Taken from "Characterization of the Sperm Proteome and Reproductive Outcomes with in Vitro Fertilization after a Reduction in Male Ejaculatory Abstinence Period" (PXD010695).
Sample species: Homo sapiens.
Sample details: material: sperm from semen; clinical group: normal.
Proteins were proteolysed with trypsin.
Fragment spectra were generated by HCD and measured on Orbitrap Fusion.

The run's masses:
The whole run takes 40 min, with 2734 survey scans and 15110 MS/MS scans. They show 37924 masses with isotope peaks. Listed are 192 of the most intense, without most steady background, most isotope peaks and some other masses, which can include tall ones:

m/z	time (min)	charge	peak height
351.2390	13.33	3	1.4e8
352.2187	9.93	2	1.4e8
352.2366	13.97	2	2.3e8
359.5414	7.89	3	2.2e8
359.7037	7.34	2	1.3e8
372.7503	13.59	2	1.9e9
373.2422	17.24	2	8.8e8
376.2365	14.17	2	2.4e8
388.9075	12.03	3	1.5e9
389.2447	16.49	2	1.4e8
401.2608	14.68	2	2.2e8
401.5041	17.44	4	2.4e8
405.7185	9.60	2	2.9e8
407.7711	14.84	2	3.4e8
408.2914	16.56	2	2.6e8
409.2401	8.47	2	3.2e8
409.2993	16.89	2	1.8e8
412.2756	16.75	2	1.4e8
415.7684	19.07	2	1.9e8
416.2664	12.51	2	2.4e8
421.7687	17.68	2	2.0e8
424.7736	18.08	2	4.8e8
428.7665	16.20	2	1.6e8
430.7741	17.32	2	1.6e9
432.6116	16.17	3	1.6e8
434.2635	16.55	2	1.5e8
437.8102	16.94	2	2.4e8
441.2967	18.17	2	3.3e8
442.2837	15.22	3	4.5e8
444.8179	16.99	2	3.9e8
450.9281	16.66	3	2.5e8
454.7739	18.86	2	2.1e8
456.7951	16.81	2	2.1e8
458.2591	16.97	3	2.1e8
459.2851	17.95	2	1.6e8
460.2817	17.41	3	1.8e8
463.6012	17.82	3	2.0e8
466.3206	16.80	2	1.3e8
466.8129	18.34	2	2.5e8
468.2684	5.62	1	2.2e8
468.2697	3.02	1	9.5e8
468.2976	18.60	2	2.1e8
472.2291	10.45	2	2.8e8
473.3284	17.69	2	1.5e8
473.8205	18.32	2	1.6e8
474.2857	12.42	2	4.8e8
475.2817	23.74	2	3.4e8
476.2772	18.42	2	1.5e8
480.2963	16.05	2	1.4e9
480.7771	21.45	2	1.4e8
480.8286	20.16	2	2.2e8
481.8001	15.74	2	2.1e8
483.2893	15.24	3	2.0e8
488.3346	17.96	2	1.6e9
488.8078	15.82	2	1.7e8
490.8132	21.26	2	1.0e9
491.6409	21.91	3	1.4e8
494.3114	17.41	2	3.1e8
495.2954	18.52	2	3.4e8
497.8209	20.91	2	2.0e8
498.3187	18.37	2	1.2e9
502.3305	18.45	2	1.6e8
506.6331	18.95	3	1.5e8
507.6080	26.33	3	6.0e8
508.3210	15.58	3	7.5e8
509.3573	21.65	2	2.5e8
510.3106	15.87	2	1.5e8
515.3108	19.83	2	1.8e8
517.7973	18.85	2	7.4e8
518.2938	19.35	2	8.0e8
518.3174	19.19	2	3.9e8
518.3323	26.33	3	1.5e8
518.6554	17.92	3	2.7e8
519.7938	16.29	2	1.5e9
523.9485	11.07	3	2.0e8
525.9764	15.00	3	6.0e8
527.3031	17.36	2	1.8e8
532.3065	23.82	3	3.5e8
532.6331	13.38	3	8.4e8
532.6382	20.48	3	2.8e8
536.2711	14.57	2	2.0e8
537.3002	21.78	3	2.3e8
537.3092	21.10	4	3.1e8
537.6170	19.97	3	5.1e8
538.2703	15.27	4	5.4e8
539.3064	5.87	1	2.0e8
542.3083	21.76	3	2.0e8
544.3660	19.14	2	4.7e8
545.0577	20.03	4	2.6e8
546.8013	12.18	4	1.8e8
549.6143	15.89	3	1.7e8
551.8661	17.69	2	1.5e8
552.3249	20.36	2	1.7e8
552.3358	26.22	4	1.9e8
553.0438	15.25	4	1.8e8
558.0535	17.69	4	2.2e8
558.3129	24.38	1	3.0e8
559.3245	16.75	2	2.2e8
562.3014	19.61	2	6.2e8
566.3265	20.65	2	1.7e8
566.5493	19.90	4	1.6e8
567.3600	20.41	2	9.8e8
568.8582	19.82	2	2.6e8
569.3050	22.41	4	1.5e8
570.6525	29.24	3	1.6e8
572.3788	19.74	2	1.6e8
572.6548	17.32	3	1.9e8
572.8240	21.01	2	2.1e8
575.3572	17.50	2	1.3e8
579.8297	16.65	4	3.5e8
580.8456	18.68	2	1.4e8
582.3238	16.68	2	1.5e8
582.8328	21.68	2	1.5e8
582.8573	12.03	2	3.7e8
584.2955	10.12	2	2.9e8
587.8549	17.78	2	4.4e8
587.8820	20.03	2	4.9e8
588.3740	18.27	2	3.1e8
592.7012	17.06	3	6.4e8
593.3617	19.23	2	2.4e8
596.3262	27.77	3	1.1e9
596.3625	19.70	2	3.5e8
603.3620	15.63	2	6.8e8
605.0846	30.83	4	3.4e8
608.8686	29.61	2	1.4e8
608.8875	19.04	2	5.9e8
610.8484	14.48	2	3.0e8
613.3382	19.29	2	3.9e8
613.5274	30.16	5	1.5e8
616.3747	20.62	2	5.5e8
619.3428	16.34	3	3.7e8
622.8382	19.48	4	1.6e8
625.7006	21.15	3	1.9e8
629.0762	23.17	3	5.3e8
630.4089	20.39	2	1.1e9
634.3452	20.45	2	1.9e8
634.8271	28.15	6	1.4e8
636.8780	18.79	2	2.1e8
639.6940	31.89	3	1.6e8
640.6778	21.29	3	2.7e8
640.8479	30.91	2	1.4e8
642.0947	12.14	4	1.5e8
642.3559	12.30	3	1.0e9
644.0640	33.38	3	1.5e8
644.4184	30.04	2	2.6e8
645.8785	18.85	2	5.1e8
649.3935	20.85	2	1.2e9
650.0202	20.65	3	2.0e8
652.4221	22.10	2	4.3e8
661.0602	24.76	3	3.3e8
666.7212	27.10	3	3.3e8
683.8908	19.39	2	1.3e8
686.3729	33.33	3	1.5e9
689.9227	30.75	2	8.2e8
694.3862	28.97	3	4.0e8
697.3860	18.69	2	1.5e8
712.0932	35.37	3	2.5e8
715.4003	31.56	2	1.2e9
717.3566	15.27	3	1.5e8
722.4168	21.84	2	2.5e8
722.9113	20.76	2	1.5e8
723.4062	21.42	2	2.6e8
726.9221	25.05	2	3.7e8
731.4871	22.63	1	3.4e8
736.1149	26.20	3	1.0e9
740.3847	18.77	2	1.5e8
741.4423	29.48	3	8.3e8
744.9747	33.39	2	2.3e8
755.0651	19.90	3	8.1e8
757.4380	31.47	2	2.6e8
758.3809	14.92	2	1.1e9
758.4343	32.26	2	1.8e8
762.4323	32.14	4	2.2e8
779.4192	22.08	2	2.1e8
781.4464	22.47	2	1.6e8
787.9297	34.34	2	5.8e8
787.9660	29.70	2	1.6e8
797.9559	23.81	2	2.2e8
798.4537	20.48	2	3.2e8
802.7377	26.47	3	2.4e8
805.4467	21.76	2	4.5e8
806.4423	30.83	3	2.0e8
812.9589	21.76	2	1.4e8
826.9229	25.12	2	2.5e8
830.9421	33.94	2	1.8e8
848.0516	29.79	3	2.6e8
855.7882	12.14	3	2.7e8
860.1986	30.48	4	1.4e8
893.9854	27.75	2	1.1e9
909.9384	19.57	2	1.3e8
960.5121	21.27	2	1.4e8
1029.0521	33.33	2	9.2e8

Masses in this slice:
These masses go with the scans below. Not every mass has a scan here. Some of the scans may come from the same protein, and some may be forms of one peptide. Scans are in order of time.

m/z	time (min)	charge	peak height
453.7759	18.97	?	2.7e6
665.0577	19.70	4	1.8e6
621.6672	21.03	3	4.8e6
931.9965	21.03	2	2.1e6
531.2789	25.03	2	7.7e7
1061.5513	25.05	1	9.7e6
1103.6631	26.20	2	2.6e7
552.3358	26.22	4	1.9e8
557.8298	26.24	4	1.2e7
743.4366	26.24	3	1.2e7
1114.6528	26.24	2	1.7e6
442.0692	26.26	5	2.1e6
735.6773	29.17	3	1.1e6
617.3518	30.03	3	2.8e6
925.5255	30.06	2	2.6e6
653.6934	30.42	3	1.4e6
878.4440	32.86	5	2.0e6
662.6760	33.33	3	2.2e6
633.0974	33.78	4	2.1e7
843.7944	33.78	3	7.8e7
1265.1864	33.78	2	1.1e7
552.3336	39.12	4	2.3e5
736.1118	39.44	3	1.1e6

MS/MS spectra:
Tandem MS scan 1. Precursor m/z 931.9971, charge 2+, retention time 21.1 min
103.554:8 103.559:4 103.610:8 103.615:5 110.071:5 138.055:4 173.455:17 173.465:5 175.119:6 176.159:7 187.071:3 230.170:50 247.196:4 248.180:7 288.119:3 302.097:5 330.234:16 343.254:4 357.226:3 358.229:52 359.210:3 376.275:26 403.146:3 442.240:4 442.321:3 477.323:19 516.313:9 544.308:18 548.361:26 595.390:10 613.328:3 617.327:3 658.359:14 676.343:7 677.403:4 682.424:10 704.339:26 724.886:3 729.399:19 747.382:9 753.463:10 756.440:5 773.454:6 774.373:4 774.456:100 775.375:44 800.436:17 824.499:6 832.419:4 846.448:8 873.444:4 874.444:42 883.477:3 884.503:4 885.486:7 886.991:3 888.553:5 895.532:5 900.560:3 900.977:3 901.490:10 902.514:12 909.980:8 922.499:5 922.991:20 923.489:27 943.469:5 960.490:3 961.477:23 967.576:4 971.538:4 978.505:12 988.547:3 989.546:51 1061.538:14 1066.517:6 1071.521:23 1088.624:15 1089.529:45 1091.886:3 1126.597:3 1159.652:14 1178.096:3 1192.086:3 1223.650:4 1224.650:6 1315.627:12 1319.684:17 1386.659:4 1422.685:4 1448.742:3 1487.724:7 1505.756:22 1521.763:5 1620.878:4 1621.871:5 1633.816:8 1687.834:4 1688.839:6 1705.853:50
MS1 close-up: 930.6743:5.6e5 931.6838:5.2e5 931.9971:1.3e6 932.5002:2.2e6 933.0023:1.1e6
Fragment annotation:
whole tag	230.170
a1	330.234
b1	358.229
y1	376.275
y2	477.323
a2	516.313
b2	544.308
y3	548.361
a3	676.343
y4	677.403
b3	704.339
a4	747.382
y5-H2O	756.440
y5	774.456
b4	775.375
a5	846.448
b5	874.444
y6-H2O	884.503
y6-NH3	885.486
y6	902.514
precursor-H2O 2+	922.991
precursor-NH3 2+	923.489
b6-H2O	943.469
b6	961.477
y7-H2O	971.538
y7	989.546
a7	1061.538
b7-H2O	1071.521
y8	1088.624
b7	1089.529
y9	1159.652
b9	1315.627
y10	1319.684
b10	1386.659
b11	1487.724
y11	1505.756
Best hit: [TMT6plex]-QWC[Carbamidomethyl]AVSQPEATK[TMT6plex] - firm
From: Lactotransferrin (LTF, P02788)

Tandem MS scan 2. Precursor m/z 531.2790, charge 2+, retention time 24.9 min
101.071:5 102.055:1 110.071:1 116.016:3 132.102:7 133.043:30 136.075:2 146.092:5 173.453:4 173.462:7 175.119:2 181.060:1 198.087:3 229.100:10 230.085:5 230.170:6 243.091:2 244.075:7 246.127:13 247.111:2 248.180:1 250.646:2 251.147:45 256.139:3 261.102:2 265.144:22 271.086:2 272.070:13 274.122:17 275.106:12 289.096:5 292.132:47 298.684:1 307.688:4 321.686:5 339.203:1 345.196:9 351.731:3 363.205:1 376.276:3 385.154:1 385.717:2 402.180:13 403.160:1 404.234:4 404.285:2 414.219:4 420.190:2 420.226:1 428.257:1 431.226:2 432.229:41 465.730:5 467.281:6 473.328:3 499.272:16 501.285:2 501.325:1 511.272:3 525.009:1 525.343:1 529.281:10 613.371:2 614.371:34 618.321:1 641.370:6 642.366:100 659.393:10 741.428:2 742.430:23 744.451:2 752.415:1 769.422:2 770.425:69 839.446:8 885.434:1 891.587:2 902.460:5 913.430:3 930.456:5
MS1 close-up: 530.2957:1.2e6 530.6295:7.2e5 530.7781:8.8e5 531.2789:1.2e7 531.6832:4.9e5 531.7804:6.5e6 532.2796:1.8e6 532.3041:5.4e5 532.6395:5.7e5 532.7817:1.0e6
Fragment annotation:
Imm-Q	101.071
y1	132.102
Imm-C(cam)	133.043
whole tag	230.170
int QC[Carbamidomethyl]-CO	261.102
y2-H2O	274.122
int QC[Carbamidomethyl]	289.096
y2	292.132
int PIQ	339.203
b1	345.196
y3-H2O	402.180
y3-NH3	403.160
a2	404.234
b2-H2O	414.219
y3	420.190
b2	432.229
a3	501.285
b3-H2O	511.272
b3	529.281
a4	614.371
b4	642.366
a5	742.430
b5-H2O	752.415
b5	770.425
a6	902.460
b6-NH3	913.430
b6	930.456
Best hit: [TMT6plex]-DSPIQC[Carbamidomethyl]I - firm
From: Lactotransferrin (LTF, P02788)

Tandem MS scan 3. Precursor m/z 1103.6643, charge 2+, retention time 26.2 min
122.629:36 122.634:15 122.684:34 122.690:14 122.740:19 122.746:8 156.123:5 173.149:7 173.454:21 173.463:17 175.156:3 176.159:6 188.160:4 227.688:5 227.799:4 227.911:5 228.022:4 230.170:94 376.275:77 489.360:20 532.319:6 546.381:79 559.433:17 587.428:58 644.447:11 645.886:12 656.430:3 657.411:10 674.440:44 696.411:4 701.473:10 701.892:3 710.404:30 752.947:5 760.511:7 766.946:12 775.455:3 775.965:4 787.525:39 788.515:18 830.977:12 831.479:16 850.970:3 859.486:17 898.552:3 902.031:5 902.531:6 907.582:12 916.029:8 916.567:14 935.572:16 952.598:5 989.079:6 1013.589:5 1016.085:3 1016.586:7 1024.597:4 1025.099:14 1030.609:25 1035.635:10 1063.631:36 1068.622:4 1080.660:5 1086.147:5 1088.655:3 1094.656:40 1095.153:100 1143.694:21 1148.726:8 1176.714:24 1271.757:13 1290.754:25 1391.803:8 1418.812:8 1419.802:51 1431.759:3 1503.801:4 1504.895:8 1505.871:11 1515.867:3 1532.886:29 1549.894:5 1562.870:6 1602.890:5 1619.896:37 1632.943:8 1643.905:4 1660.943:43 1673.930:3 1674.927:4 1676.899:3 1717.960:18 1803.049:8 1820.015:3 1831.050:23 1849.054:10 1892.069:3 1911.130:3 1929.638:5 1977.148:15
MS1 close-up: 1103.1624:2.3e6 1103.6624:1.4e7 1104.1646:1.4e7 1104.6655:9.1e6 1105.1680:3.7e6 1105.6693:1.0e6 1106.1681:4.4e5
Fragment annotation:
whole tag	230.170
y1	376.275
y2	489.360
y3	546.381
a1	559.433
b1	587.428
b2	644.447
b8 2+	645.886
y4-H2O	656.430
y4-NH3	657.411
y4	674.440
b3	701.473
b9-NH3 2+	701.892
b9 2+	710.404
b10 2+	766.946
y5	787.525
b11 2+	830.977
b11 2+ M+1	831.479
b12-NH3 2+	850.970
b12 2+	859.486
y6-H2O	898.552
a5	907.582
b13 2+	916.029
y6	916.567
b5	935.572
y7-NH3	1013.589
y7	1030.609
a6	1035.635
b6	1063.631
precursor-H2O 2+	1094.656
precursor-NH3 2+	1095.153
y8	1143.694
a7	1148.726
b7	1176.714
y9	1271.757
b8	1290.754
a9	1391.803
y10	1418.812
b9	1419.802
a10	1504.895
b10-NH3	1515.867
b10	1532.886
y12	1562.870
y13	1619.896
a11	1632.943
b11-NH3	1643.905
b11	1660.943
b12	1717.960
a13	1803.049
b13	1831.050
Best hit: [TMT6plex]-K[TMT6plex]GGSFQLNELQGLK[TMT6plex] - firm
From: Lactotransferrin (LTF, P02788)

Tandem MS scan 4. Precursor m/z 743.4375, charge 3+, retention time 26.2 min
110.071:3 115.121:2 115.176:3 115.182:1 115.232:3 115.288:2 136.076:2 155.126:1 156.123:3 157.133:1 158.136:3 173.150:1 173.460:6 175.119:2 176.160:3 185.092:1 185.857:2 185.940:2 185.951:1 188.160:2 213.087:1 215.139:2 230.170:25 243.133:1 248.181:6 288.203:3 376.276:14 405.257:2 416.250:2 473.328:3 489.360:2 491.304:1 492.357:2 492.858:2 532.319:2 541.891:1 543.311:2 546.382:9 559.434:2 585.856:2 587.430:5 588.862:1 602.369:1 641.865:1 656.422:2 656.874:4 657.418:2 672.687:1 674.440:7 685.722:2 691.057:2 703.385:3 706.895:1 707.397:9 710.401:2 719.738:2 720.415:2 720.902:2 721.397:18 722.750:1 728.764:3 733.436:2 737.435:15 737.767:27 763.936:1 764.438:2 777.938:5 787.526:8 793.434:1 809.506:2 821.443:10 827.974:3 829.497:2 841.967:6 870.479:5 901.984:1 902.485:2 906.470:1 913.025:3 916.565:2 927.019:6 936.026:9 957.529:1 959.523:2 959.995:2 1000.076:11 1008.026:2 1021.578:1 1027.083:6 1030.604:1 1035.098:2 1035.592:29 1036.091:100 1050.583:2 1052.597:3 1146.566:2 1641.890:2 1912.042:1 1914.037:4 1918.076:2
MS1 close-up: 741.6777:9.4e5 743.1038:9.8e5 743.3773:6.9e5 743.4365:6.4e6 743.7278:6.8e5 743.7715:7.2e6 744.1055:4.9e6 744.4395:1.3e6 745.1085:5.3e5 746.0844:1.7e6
Fragment annotation: no assignments
Best hit: not identified

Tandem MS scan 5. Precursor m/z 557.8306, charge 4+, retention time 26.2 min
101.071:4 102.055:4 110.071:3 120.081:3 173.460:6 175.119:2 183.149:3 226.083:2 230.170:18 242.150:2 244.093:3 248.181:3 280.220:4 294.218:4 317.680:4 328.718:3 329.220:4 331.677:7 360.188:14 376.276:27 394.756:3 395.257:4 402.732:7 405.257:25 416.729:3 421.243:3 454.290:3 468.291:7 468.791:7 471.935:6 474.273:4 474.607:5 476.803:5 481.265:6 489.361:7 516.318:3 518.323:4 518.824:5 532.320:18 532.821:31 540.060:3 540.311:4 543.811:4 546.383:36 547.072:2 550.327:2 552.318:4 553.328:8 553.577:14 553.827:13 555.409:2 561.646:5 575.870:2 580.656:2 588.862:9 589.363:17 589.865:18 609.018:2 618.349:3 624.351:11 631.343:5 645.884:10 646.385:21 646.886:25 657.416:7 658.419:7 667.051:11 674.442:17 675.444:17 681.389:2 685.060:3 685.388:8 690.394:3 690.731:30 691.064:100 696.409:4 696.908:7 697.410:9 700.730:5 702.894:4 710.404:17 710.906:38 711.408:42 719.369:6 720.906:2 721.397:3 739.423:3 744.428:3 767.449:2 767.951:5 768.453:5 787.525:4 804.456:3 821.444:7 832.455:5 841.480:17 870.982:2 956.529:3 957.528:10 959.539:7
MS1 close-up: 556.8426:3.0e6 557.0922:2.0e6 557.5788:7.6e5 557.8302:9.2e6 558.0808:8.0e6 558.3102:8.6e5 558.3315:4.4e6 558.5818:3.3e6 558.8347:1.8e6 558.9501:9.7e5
Against scan 3, the neutral mass is about 21.98 Da heavier. Recurring here: that scan's b8 2+, y1, y2, y3, y4 and y5. Moved by the same mass, divided by the ion's charge: that scan's b9 2+ to 721.397.
Fragment annotation:
Imm-Q	101.071
Imm-F	120.081
whole tag	230.170
b1 2+	294.218
y1	376.276
b4 2+	394.756
b5 2+	468.291
b5 2+ M+1	468.791
y2	489.361
b6 2+	532.320
y3	546.383
precursor-H2O 4+	553.328
precursor-NH3 4+	553.577
precursor-NH3 4+ M+1	553.827
b7 2+	588.862
b8 2+	645.884
y4-NH3	657.416
y4	674.442
y10 2+	720.906
b9 2+	721.397
y5	787.525
y13 2+	821.444
Best hit: [TMT6plex]-K[TMT6plex]GGSFQLNELQGLK[TMT6plex] + a sodium ion in place of a proton (+21.982 Da) (site open) - good
From: Lactotransferrin (LTF, P02788)

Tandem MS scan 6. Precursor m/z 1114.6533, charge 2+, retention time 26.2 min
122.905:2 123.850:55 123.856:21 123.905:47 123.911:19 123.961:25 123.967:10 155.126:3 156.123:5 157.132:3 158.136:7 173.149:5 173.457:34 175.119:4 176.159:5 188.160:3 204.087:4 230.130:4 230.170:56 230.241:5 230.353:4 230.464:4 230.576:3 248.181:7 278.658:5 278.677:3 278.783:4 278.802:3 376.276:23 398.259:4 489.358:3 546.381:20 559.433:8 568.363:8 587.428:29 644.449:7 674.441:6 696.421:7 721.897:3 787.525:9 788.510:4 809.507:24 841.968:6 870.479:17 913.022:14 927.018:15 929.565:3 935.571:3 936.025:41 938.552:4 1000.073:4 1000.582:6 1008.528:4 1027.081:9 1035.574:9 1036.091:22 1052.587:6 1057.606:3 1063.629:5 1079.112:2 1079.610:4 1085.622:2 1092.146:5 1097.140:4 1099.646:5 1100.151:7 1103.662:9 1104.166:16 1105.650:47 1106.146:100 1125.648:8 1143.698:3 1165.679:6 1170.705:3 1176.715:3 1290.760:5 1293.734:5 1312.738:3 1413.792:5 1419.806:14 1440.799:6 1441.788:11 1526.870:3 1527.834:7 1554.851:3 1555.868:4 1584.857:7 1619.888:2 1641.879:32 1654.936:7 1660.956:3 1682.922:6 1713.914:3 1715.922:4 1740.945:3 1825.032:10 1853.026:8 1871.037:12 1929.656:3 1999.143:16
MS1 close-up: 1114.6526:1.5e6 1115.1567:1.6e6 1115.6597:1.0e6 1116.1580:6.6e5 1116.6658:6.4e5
Same neutral mass as scan 5, at another charge and at about the same time. The peaks in common include that scan's y1, y2, y3, y4 and y5.
Fragment annotation:
whole tag	230.170
y1	376.276
y2	489.358
y3	546.381
a1	559.433
b1	587.428
b2	644.449
y4	674.441
y5	787.525
b4	788.510
b11 2+	841.968
b12 2+	870.479
b13 2+	927.018
b5	935.571
y6	938.552
y7-NH3	1035.574
y7	1052.587
b6	1063.629
precursor-H2O 2+	1105.650
precursor-NH3 2+	1106.146
y8	1165.679
b7	1176.715
b8	1290.760
y9	1293.734
a9	1413.792
y10	1440.799
b9	1441.788
a10	1526.870
y11	1527.834
b10	1554.851
y12	1584.857
y13	1641.879
a11	1654.936
b11	1682.922
a13	1825.032
b13	1853.026
Best hit: [TMT6plex]-K[TMT6plex]GGSFQLNELQGLK[TMT6plex] and a sodium ion in place of a proton (+21.982 Da), position not fixed by the fragments - good
From: Lactotransferrin (LTF, P02788)

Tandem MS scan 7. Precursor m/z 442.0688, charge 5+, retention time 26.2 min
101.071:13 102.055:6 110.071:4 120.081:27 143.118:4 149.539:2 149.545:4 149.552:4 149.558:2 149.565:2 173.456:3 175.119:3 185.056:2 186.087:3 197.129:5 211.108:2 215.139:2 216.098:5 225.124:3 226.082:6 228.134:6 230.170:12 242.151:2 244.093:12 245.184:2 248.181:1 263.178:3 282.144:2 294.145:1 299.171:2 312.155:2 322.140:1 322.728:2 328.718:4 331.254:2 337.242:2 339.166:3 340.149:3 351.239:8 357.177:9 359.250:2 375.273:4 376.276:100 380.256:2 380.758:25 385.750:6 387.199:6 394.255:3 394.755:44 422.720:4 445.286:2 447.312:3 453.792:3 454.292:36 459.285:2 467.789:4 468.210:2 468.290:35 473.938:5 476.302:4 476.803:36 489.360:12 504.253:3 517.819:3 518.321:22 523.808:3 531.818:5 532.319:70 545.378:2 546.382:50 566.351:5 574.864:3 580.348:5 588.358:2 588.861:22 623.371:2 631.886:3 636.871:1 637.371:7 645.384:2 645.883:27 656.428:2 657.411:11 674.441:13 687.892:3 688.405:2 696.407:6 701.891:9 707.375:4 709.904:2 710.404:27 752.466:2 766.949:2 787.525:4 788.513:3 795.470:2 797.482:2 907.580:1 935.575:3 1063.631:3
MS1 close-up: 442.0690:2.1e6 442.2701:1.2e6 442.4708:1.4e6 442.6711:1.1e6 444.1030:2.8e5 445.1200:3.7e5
Same neutral mass as scan 3, in a different charge state and at about the same time. The peaks in common include that scan's b8 2+, b9 2+, b10 2+, y1, y2, y3, y4 and y5.
Fragment annotation:
Imm-Q	101.071
Imm-E	102.055
Imm-F	120.081
int QG	186.087
int NE-CO	216.098
int NE-H2O	226.082
int LN	228.134
whole tag	230.170
int QL	242.151
int NE	244.093
y2 2+	245.184
int LQG	299.171
b2 2+	322.728
int LNE-H2O	339.166
b3 2+	351.239
int LNE	357.177
y1-NH3	359.250
y1	376.276
b4-H2O 2+	385.750
b4 2+	394.755
b5-H2O 2+	459.285
b5 2+	468.290
y2	489.360
b6-NH3 2+	523.808
b6 2+	532.319
y3	546.382
b7-NH3 2+	580.348
b7 2+	588.861
b8-H2O 2+	636.871
b8-NH3 2+	637.371
b8 2+	645.883
y4-H2O	656.428
y4-NH3	657.411
y4	674.441
b9-NH3 2+	701.891
b9 2+	710.404
b10 2+	766.949
y5	787.525
a5	907.580
b5	935.575
b6	1063.631
Best hit: [TMT6plex]-K[TMT6plex]GGSFQLNELQGLK[TMT6plex] - firm
From: Lactotransferrin (LTF, P02788)

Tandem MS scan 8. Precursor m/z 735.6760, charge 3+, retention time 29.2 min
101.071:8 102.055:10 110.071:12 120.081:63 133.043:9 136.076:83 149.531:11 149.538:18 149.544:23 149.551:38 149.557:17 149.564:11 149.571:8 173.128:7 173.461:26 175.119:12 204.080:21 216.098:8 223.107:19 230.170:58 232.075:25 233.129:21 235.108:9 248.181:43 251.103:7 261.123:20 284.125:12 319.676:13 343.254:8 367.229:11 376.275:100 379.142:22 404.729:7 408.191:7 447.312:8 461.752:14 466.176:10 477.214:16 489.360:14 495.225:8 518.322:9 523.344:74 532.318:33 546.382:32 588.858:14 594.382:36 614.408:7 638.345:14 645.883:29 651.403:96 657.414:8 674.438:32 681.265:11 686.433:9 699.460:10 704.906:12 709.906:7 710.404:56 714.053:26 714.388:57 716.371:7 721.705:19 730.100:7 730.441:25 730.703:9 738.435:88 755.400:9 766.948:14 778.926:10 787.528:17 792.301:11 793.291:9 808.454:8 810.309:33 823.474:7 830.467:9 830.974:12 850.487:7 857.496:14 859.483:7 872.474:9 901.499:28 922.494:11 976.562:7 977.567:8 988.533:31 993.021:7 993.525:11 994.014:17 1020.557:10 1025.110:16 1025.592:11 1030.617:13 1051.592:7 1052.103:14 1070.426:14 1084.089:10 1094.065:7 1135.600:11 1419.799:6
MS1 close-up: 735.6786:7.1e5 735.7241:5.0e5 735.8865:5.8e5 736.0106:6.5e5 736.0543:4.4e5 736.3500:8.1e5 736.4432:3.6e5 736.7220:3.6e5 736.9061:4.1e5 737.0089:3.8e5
Fragment annotation:
Imm-Q	101.071
Imm-E	102.055
Imm-F	120.081
a1	133.043
Imm-Y	136.076
a2	204.080
int SGA	216.098
whole tag	230.170
b2	232.075
y1	376.275
b3	379.142
int PYF	408.191
b4	466.176
int PYFS	495.225
y2	523.344
y3	594.382
y4	651.403
b6	681.265
y5	738.435
b7-H2O	792.301
b7	810.309
y6	901.499
y7	988.533
b9	1070.426
y8	1135.600
Best hit: C[Carbamidomethyl]AFSSQEPYFSYSGAFK[TMT6plex] - firm
From: Lactotransferrin (LTF, P02788)

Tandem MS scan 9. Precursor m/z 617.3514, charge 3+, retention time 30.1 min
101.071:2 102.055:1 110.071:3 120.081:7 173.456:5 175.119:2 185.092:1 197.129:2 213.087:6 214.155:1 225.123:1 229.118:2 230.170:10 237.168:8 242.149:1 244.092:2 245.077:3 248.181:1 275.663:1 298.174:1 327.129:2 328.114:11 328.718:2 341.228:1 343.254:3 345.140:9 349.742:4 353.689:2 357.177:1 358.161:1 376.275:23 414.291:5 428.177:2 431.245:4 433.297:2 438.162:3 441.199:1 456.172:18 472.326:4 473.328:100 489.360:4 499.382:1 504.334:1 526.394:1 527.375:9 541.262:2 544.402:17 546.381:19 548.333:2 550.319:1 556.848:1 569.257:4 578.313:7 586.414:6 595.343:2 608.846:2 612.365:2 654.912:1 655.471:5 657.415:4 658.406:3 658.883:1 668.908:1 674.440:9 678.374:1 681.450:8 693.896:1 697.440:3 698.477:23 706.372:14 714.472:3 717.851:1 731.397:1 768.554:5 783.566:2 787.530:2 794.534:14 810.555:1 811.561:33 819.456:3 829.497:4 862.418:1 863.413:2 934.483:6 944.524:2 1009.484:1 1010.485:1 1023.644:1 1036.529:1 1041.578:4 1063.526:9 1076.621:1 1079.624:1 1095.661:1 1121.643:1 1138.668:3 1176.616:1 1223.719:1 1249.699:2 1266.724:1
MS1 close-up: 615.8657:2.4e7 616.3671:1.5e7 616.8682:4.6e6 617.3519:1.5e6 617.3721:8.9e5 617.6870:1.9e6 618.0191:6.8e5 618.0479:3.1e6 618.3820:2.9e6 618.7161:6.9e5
Against scan 7, this peptide measures about 356.28 Da lighter. Recurring here: that scan's y1, y2, y3, y4 and y5.
Fragment annotation:
Imm-Q	101.071
Imm-E	102.055
Imm-F	120.081
whole tag	230.170
int QLN[Deamidated]	357.177
int LN[Deamidated]E	358.161
y1	376.275
b3	431.245
y2	489.360
y3	546.381
a4	550.319
b4	578.313
y4-NH3	657.415
y4	674.440
a5	678.374
b5	706.372
y5	787.530
b6	819.456
b7	934.483
b8	1063.526
b9	1176.616
Best hit: [TMT6plex]-GGSFQLN[Deamidated]ELQGLK[TMT6plex] - firm
From: Lactotransferrin (LTF, P02788)

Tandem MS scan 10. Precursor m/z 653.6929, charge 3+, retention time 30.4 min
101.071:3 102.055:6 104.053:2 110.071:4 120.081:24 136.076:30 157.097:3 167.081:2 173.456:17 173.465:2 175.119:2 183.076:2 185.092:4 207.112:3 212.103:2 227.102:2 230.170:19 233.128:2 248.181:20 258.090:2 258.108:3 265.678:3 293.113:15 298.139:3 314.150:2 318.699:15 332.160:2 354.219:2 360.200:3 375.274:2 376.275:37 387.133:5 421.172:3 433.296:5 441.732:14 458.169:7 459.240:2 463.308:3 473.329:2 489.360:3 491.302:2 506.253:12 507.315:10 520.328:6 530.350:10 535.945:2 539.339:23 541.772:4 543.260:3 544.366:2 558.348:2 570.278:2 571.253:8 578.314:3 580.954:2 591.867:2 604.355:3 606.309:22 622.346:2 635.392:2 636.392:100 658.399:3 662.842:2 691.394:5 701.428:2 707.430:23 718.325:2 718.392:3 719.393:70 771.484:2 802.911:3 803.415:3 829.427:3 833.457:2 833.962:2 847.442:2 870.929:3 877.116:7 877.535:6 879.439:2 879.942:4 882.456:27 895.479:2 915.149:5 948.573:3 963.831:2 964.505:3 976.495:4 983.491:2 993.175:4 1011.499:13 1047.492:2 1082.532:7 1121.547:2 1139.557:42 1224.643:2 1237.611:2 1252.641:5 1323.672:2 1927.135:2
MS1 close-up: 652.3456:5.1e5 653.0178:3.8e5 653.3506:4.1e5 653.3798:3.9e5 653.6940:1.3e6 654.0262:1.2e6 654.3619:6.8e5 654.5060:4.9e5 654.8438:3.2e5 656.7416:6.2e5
Fragment annotation:
Imm-E	102.055
Imm-F	120.081
Imm-Y	136.076
whole tag	230.170
int EAG	258.108
int YE	293.113
y3 2+	318.699
int APY	332.160
y4 2+	354.219
y1	376.275
int YEAG	421.172
b3	459.240
y2	539.339
a4	578.314
b4	606.309
y3	636.392
a5	691.394
y4	707.430
b5	719.393
y6	877.535
b6	882.456
y7	948.573
b7	1011.499
b8	1082.532
b9-H2O	1121.547
b9	1139.557
a10	1224.643
b10	1252.641
b11	1323.672
Best hit: [TMT6plex]-DGGFIYEAGLAPYK[TMT6plex] - firm
From: Lactotransferrin (LTF, P02788)

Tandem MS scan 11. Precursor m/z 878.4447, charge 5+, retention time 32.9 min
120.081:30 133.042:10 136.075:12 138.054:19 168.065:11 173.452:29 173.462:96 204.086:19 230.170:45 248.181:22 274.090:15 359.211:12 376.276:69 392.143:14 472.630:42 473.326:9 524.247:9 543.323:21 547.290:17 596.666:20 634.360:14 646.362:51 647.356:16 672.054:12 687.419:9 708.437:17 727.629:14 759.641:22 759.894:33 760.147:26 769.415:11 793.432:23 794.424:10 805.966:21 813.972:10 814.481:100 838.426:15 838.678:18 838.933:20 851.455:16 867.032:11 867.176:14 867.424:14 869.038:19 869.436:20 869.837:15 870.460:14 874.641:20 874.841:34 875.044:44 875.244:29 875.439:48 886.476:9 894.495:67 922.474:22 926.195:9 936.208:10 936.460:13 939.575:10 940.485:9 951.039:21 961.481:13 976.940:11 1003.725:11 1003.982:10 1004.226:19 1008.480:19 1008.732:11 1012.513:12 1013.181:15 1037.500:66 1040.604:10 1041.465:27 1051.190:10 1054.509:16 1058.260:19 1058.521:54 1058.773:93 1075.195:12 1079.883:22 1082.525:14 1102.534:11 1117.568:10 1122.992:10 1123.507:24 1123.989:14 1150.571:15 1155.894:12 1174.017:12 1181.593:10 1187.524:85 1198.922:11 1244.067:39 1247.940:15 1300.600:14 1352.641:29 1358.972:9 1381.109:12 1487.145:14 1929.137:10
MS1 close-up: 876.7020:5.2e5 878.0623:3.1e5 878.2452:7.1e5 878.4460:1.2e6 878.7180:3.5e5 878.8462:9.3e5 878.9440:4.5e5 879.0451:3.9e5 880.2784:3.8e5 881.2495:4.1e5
Fragment annotation:
Imm-F	120.081
Imm-C(cam)	133.042
Imm-Y	136.075
whole tag	230.170
b1	359.211
y1	376.276
int FED	392.143
y8 3+	472.630
y10 3+	543.323
b3	547.290
y11 3+	596.666
y12 3+	634.360
b4	646.362
y13 3+	672.054
y4	687.419
y8 2+	708.437
y15 3+	769.415
b5	793.432
y10-NH3 2+	805.966
y10 2+	814.481
precursor-H2O 5+	874.641
precursor-NH3 5+	874.841
precursor-NH3 5+ M+1	875.044
precursor-NH3 5+ M+2	875.244
precursor-NH3 5+ M+3	875.439
y11 2+	894.495
b6	922.474
y12 2+	951.039
b15 2+	976.940
y21 3+	1012.513
b7	1037.500
b16 2+	1041.465
y23 3+	1079.883
y24 3+	1117.568
b17 2+	1122.992
b8	1150.571
y25 3+	1155.894
b18 2+	1187.524
y26 3+	1198.922
b19 2+	1244.067
y27 3+	1247.940
b20 2+	1300.600
b10	1352.641
Best hit: [TMT6plex]-ESTVFEDLSDEAERDEYELLC[Carbamidomethyl]PDNTRK[TMT6plex]PVDK[TMT6plex] at M+1 - firm
From: Lactotransferrin (LTF, P02788)

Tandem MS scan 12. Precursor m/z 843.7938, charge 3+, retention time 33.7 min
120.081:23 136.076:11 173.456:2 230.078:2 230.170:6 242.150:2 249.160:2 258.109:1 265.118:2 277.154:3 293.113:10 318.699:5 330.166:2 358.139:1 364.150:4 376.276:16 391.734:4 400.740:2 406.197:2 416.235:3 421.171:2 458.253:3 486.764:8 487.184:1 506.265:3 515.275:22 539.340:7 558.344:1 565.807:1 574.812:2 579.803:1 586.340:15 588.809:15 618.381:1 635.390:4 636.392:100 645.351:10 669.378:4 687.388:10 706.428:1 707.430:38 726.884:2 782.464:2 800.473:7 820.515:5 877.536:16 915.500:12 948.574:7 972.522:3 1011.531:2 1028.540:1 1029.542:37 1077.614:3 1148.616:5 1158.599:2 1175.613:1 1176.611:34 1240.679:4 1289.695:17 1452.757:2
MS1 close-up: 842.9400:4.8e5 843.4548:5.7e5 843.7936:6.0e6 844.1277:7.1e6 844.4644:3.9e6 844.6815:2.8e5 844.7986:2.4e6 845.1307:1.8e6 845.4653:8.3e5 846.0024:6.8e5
Relative to scan 10, this peptide measures about 570.30 Da heavier. Shared peaks include that scan's y1, y2, y3, y3 2+, y4, y6 and y7. Shifted by that mass: scan 10's b3 to 1029.542 (b9 here), b4 to 1176.611 (b10 here), b5 to 1289.695 (b11 here), b6 to 1452.757 (b12 here).
Fragment annotation:
Imm-F	120.081
Imm-Y	136.076
int DGG	230.078
whole tag	230.170
int AGL	242.150
int IY-CO	249.160
int EAG	258.109
int YE-CO	265.118
int IY	277.154
int YE	293.113
y3 2+	318.699
int TLD	330.166
int YEA	364.150
y1	376.276
int IYE	406.197
b2	416.235
int YEAG	421.171
y2	539.340
a4	558.344
b4	586.340
y3-H2O	618.381
y3	636.392
b5-H2O	669.378
b5	687.388
y4	707.430
b6-H2O	782.464
b6	800.473
y5	820.515
y6	877.536
b7	915.500
y7	948.574
b8	972.522
b9-H2O	1011.531
b9	1029.542
y8	1077.614
a10	1148.616
b10-H2O	1158.599
b10	1176.611
y9	1240.679
b11	1289.695
b12	1452.757
Best hit: [TMT6plex]-ADAVTLDGGFIYEAGLAPYK[TMT6plex] - firm
From: Lactotransferrin (LTF, P02788)

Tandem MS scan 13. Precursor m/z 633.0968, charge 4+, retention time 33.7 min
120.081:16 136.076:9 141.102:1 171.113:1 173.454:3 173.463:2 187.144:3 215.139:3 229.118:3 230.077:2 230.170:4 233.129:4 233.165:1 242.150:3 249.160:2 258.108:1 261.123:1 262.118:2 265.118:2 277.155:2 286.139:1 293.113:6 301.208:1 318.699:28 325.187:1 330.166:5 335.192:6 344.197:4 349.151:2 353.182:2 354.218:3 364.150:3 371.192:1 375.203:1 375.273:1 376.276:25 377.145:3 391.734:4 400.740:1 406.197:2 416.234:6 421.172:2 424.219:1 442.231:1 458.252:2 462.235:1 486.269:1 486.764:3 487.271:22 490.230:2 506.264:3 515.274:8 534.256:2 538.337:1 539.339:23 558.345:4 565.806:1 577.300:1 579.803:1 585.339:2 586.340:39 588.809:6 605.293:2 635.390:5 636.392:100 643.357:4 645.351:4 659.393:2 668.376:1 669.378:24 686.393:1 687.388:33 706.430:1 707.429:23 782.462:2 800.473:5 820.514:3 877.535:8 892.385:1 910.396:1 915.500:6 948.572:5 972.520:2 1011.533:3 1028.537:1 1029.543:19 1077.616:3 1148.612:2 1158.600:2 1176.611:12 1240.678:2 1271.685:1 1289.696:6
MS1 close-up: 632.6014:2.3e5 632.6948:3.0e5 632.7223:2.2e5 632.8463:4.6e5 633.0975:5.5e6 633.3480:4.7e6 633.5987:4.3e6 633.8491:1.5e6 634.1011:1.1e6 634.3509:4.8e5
Same neutral mass as scan 12, at another charge and at about the same time. Shared peaks include scan 12's y3, y3 2+, y4, y5, y6, y7, y8 and y9.
Fragment annotation:
Imm-F	120.081
Imm-Y	136.076
int AV	171.113
int TL-CO	187.144
int TL	215.139
int LD	229.118
int DGG	230.077
whole tag	230.170
int PY-CO	233.129
int AGL	242.150
int IY-CO	249.160
int EAG	258.108
int PY	261.123
int GGF	262.118
int YE-CO	265.118
int IY	277.155
int DAV	286.139
int YE	293.113
b1	301.208
y3 2+	318.699
int TLD	330.166
y4 2+	354.218
int YEA	364.150
int EAGL	371.192
int GGFI	375.203
y1	376.276
int DGGF	377.145
int IYE	406.197
b2	416.234
int YEAG	421.172
b3	487.271
y2	539.339
a4	558.345
b4	586.340
y3	636.392
a5	659.393
y10-H2O 2+	668.376
b5-H2O	669.378
b5	687.388
y4	707.429
b6-H2O	782.462
b6	800.473
y5	820.514
y6	877.535
b7	915.500
y7	948.572
b8	972.520
b9-H2O	1011.533
b9	1029.543
y8	1077.616
a10	1148.612
b10-H2O	1158.600
b10	1176.611
y9	1240.678
b11-H2O	1271.685
b11	1289.696
Best hit: [TMT6plex]-ADAVTLDGGFIYEAGLAPYK[TMT6plex] - firm
From: Lactotransferrin (LTF, P02788)

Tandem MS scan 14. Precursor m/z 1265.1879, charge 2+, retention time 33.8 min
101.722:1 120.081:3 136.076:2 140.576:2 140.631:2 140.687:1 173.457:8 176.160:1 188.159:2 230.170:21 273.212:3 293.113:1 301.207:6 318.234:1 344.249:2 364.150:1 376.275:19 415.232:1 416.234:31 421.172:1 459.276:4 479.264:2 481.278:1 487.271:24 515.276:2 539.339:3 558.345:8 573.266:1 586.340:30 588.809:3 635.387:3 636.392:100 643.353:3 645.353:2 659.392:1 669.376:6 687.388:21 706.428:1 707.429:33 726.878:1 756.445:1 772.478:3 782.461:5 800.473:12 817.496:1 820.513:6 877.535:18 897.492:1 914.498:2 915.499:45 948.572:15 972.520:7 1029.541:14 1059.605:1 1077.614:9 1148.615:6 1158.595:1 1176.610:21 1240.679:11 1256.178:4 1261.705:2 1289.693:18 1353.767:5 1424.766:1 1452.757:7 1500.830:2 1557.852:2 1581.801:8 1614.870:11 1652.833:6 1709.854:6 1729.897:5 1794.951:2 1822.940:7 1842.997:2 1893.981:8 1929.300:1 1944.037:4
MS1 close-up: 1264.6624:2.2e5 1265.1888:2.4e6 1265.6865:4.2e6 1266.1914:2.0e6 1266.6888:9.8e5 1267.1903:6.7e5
The same neutral mass as scan 12, at another charge and at about the same time. The peaks in common include that scan's y2, y3, y4, y5, y6, y7, y8 and y9.
Fragment annotation:
Imm-F	120.081
Imm-Y	136.076
whole tag	230.170
a1	273.212
int YE	293.113
b1	301.207
int YEA	364.150
y1	376.275
b2	416.234
int YEAG	421.172
a3	459.276
b3	487.271
y2	539.339
a4	558.345
b4	586.340
y3	636.392
a5	659.392
b5-H2O	669.376
b5	687.388
y4	707.429
a6	772.478
b6-H2O	782.461
b6	800.473
y5	820.513
y6	877.535
b7-H2O	897.492
b7	915.499
y7	948.572
b8	972.520
b9	1029.541
y8-H2O	1059.605
y8	1077.614
a10	1148.615
b10-H2O	1158.595
b10	1176.610
y9	1240.679
precursor-H2O 2+	1256.178
a11	1261.705
b11	1289.693
y10	1353.767
a12	1424.766
b12	1452.757
y11	1500.830
y12	1557.852
b13	1581.801
y13	1614.870
b14	1652.833
b15	1709.854
y14	1729.897
a16	1794.951
b16	1822.940
y15	1842.997
b17	1893.981
y16	1944.037
Best hit: [TMT6plex]-ADAVTLDGGFIYEAGLAPYK[TMT6plex] - firm
From: Lactotransferrin (LTF, P02788)

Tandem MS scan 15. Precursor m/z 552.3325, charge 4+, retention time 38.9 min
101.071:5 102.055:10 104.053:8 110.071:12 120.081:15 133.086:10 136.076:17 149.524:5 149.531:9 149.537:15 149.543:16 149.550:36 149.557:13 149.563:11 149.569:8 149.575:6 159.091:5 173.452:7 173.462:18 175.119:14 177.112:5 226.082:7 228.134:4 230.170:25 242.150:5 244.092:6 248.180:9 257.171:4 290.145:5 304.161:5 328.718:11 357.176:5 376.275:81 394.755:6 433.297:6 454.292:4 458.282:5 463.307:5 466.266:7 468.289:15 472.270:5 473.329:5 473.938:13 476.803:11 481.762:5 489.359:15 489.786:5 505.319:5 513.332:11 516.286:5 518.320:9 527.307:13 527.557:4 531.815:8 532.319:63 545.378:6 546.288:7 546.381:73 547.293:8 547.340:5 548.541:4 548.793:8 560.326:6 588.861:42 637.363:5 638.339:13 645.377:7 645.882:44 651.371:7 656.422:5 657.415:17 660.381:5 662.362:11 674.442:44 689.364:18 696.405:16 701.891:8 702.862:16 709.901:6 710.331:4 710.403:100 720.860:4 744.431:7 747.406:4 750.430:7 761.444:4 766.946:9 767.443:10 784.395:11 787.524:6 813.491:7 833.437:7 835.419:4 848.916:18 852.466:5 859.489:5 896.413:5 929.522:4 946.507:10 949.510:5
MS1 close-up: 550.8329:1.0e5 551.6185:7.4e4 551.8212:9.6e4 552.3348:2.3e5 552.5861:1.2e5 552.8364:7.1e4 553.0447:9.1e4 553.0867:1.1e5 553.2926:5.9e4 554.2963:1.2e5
The same neutral mass as scan 7, at another charge, but 13 min later. The peaks in common include that scan's b8 2+, b9 2+, b10 2+, y1, y2, y3, y4 and y5.
Fragment annotation:
Imm-Q	101.071
Imm-E	102.055
Imm-F	120.081
int NE-H2O	226.082
int LN	228.134
whole tag	230.170
int QL	242.150
int NE	244.092
int LNE	357.176
y1	376.275
b4 2+	394.755
b5 2+	468.289
y2	489.359
b6 2+	532.319
y3	546.381
b7 2+	588.861
b8-NH3 2+	637.363
b8 2+	645.882
y4-NH3	657.415
y4	674.442
b9-NH3 2+	701.891
b9 2+	710.403
y11-H2O 2+	744.431
b10 2+	766.946
b10 2+ M+1	767.443
y5	787.524
b12 2+	859.489
Best hit: [TMT6plex]-K[TMT6plex]GGSFQLNELQGLK[TMT6plex] - firm
From: Lactotransferrin (LTF, P02788)

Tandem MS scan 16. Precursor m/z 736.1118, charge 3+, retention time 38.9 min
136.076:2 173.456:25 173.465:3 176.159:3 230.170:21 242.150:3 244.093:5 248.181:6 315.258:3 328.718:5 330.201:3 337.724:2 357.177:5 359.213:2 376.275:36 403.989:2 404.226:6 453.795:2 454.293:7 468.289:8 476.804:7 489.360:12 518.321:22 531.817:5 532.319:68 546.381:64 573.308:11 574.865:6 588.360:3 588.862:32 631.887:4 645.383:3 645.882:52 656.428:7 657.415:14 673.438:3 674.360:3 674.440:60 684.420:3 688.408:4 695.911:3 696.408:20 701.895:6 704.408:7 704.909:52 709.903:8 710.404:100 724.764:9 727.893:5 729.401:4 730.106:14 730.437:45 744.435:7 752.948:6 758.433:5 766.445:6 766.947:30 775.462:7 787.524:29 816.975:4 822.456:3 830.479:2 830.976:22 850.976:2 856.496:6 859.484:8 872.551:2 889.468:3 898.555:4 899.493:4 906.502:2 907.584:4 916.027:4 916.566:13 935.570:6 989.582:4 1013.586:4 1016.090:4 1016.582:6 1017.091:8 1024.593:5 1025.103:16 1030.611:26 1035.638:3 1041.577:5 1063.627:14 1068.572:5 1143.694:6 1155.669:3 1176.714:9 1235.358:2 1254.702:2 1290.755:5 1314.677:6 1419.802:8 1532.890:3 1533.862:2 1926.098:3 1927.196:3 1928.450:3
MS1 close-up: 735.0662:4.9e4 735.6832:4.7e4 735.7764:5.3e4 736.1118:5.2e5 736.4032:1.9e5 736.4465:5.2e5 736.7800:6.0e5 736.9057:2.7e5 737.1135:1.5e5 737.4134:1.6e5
Same neutral mass as scan 3, in a different charge state, but 13 min later. Shared peaks include that scan's y1, y2, y3, y4, y5, y6, y7 and y8.
Fragment annotation:
whole tag	230.170
int QL	242.150
int NE	244.093
y4 2+	337.724
int LNE	357.177
y1	376.275
b5 2+	468.289
y2	489.360
b6 2+	532.319
y3	546.381
b7 2+	588.862
b8 2+	645.882
y4-H2O	656.428
y4-NH3	657.415
y4	674.440
b9-NH3 2+	701.895
b9 2+	710.404
precursor-H2O 3+	730.106
precursor-NH3 3+	730.437
b10-NH3 2+	758.433
b10 2+	766.947
y5	787.524
b11-NH3 2+	822.456
b11 2+	830.976
b12-NH3 2+	850.976
b12 2+	859.484
y6-H2O	898.555
b13 2+	916.027
y6	916.566
b5	935.570
y7-NH3	1013.586
y7	1030.611
a6	1035.638
b6	1063.627
y8	1143.694
b7	1176.714
b8	1290.755
b9	1419.802
b10	1532.890
Best hit: [TMT6plex]-K[TMT6plex]GGSFQLNELQGLK[TMT6plex] - firm
From: Lactotransferrin (LTF, P02788)

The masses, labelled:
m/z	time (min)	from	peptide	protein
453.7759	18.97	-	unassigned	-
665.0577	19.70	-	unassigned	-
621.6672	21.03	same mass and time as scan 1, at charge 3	[TMT6plex]-QWC[Carbamidomethyl]AVSQPEATK[TMT6plex]	LTF
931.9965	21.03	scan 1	[TMT6plex]-QWC[Carbamidomethyl]AVSQPEATK[TMT6plex]	LTF
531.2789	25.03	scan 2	[TMT6plex]-DSPIQC[Carbamidomethyl]I	LTF
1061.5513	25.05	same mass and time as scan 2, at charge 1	[TMT6plex]-DSPIQC[Carbamidomethyl]I	LTF
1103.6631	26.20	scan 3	[TMT6plex]-K[TMT6plex]GGSFQLNELQGLK[TMT6plex]	LTF
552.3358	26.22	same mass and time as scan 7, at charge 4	[TMT6plex]-K[TMT6plex]GGSFQLNELQGLK[TMT6plex]	LTF
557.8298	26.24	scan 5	[TMT6plex]-K[TMT6plex]GGSFQLNELQGLK[TMT6plex] with a sodium ion in place of a proton (+21.982 Da); the site is not settled	LTF
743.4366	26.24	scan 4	unassigned	-
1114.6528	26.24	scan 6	[TMT6plex]-K[TMT6plex]GGSFQLNELQGLK[TMT6plex] + a sodium ion in place of a proton (+21.982 Da) (site open)	LTF
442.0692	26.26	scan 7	[TMT6plex]-K[TMT6plex]GGSFQLNELQGLK[TMT6plex]	LTF
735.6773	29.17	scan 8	C[Carbamidomethyl]AFSSQEPYFSYSGAFK[TMT6plex]	LTF
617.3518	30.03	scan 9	[TMT6plex]-GGSFQLN[Deamidated]ELQGLK[TMT6plex]	LTF
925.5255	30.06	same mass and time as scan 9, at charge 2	[TMT6plex]-GGSFQLN[Deamidated]ELQGLK[TMT6plex]	LTF
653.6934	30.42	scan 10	[TMT6plex]-DGGFIYEAGLAPYK[TMT6plex]	LTF
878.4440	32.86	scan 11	[TMT6plex]-ESTVFEDLSDEAERDEYELLC[Carbamidomethyl]PDNTRK[TMT6plex]PVDK[TMT6plex] at M+1	LTF
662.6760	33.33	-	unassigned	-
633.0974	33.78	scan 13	[TMT6plex]-ADAVTLDGGFIYEAGLAPYK[TMT6plex]	LTF
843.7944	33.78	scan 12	[TMT6plex]-ADAVTLDGGFIYEAGLAPYK[TMT6plex]	LTF
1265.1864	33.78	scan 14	[TMT6plex]-ADAVTLDGGFIYEAGLAPYK[TMT6plex]	LTF
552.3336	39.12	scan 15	[TMT6plex]-K[TMT6plex]GGSFQLNELQGLK[TMT6plex]	LTF
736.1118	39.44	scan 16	[TMT6plex]-K[TMT6plex]GGSFQLNELQGLK[TMT6plex]	LTF

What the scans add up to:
- Scans 1, 2, 3, 5, 6, 7, 8, 9, 10, 11, 12, 13, 14, 15 and 16: 8 peptides of Lactotransferrin (LTF, P02788). These scans cover residues 26-37, 59-65, 73-92, 119-132, 200-216 and 230-260 of its 710 residues.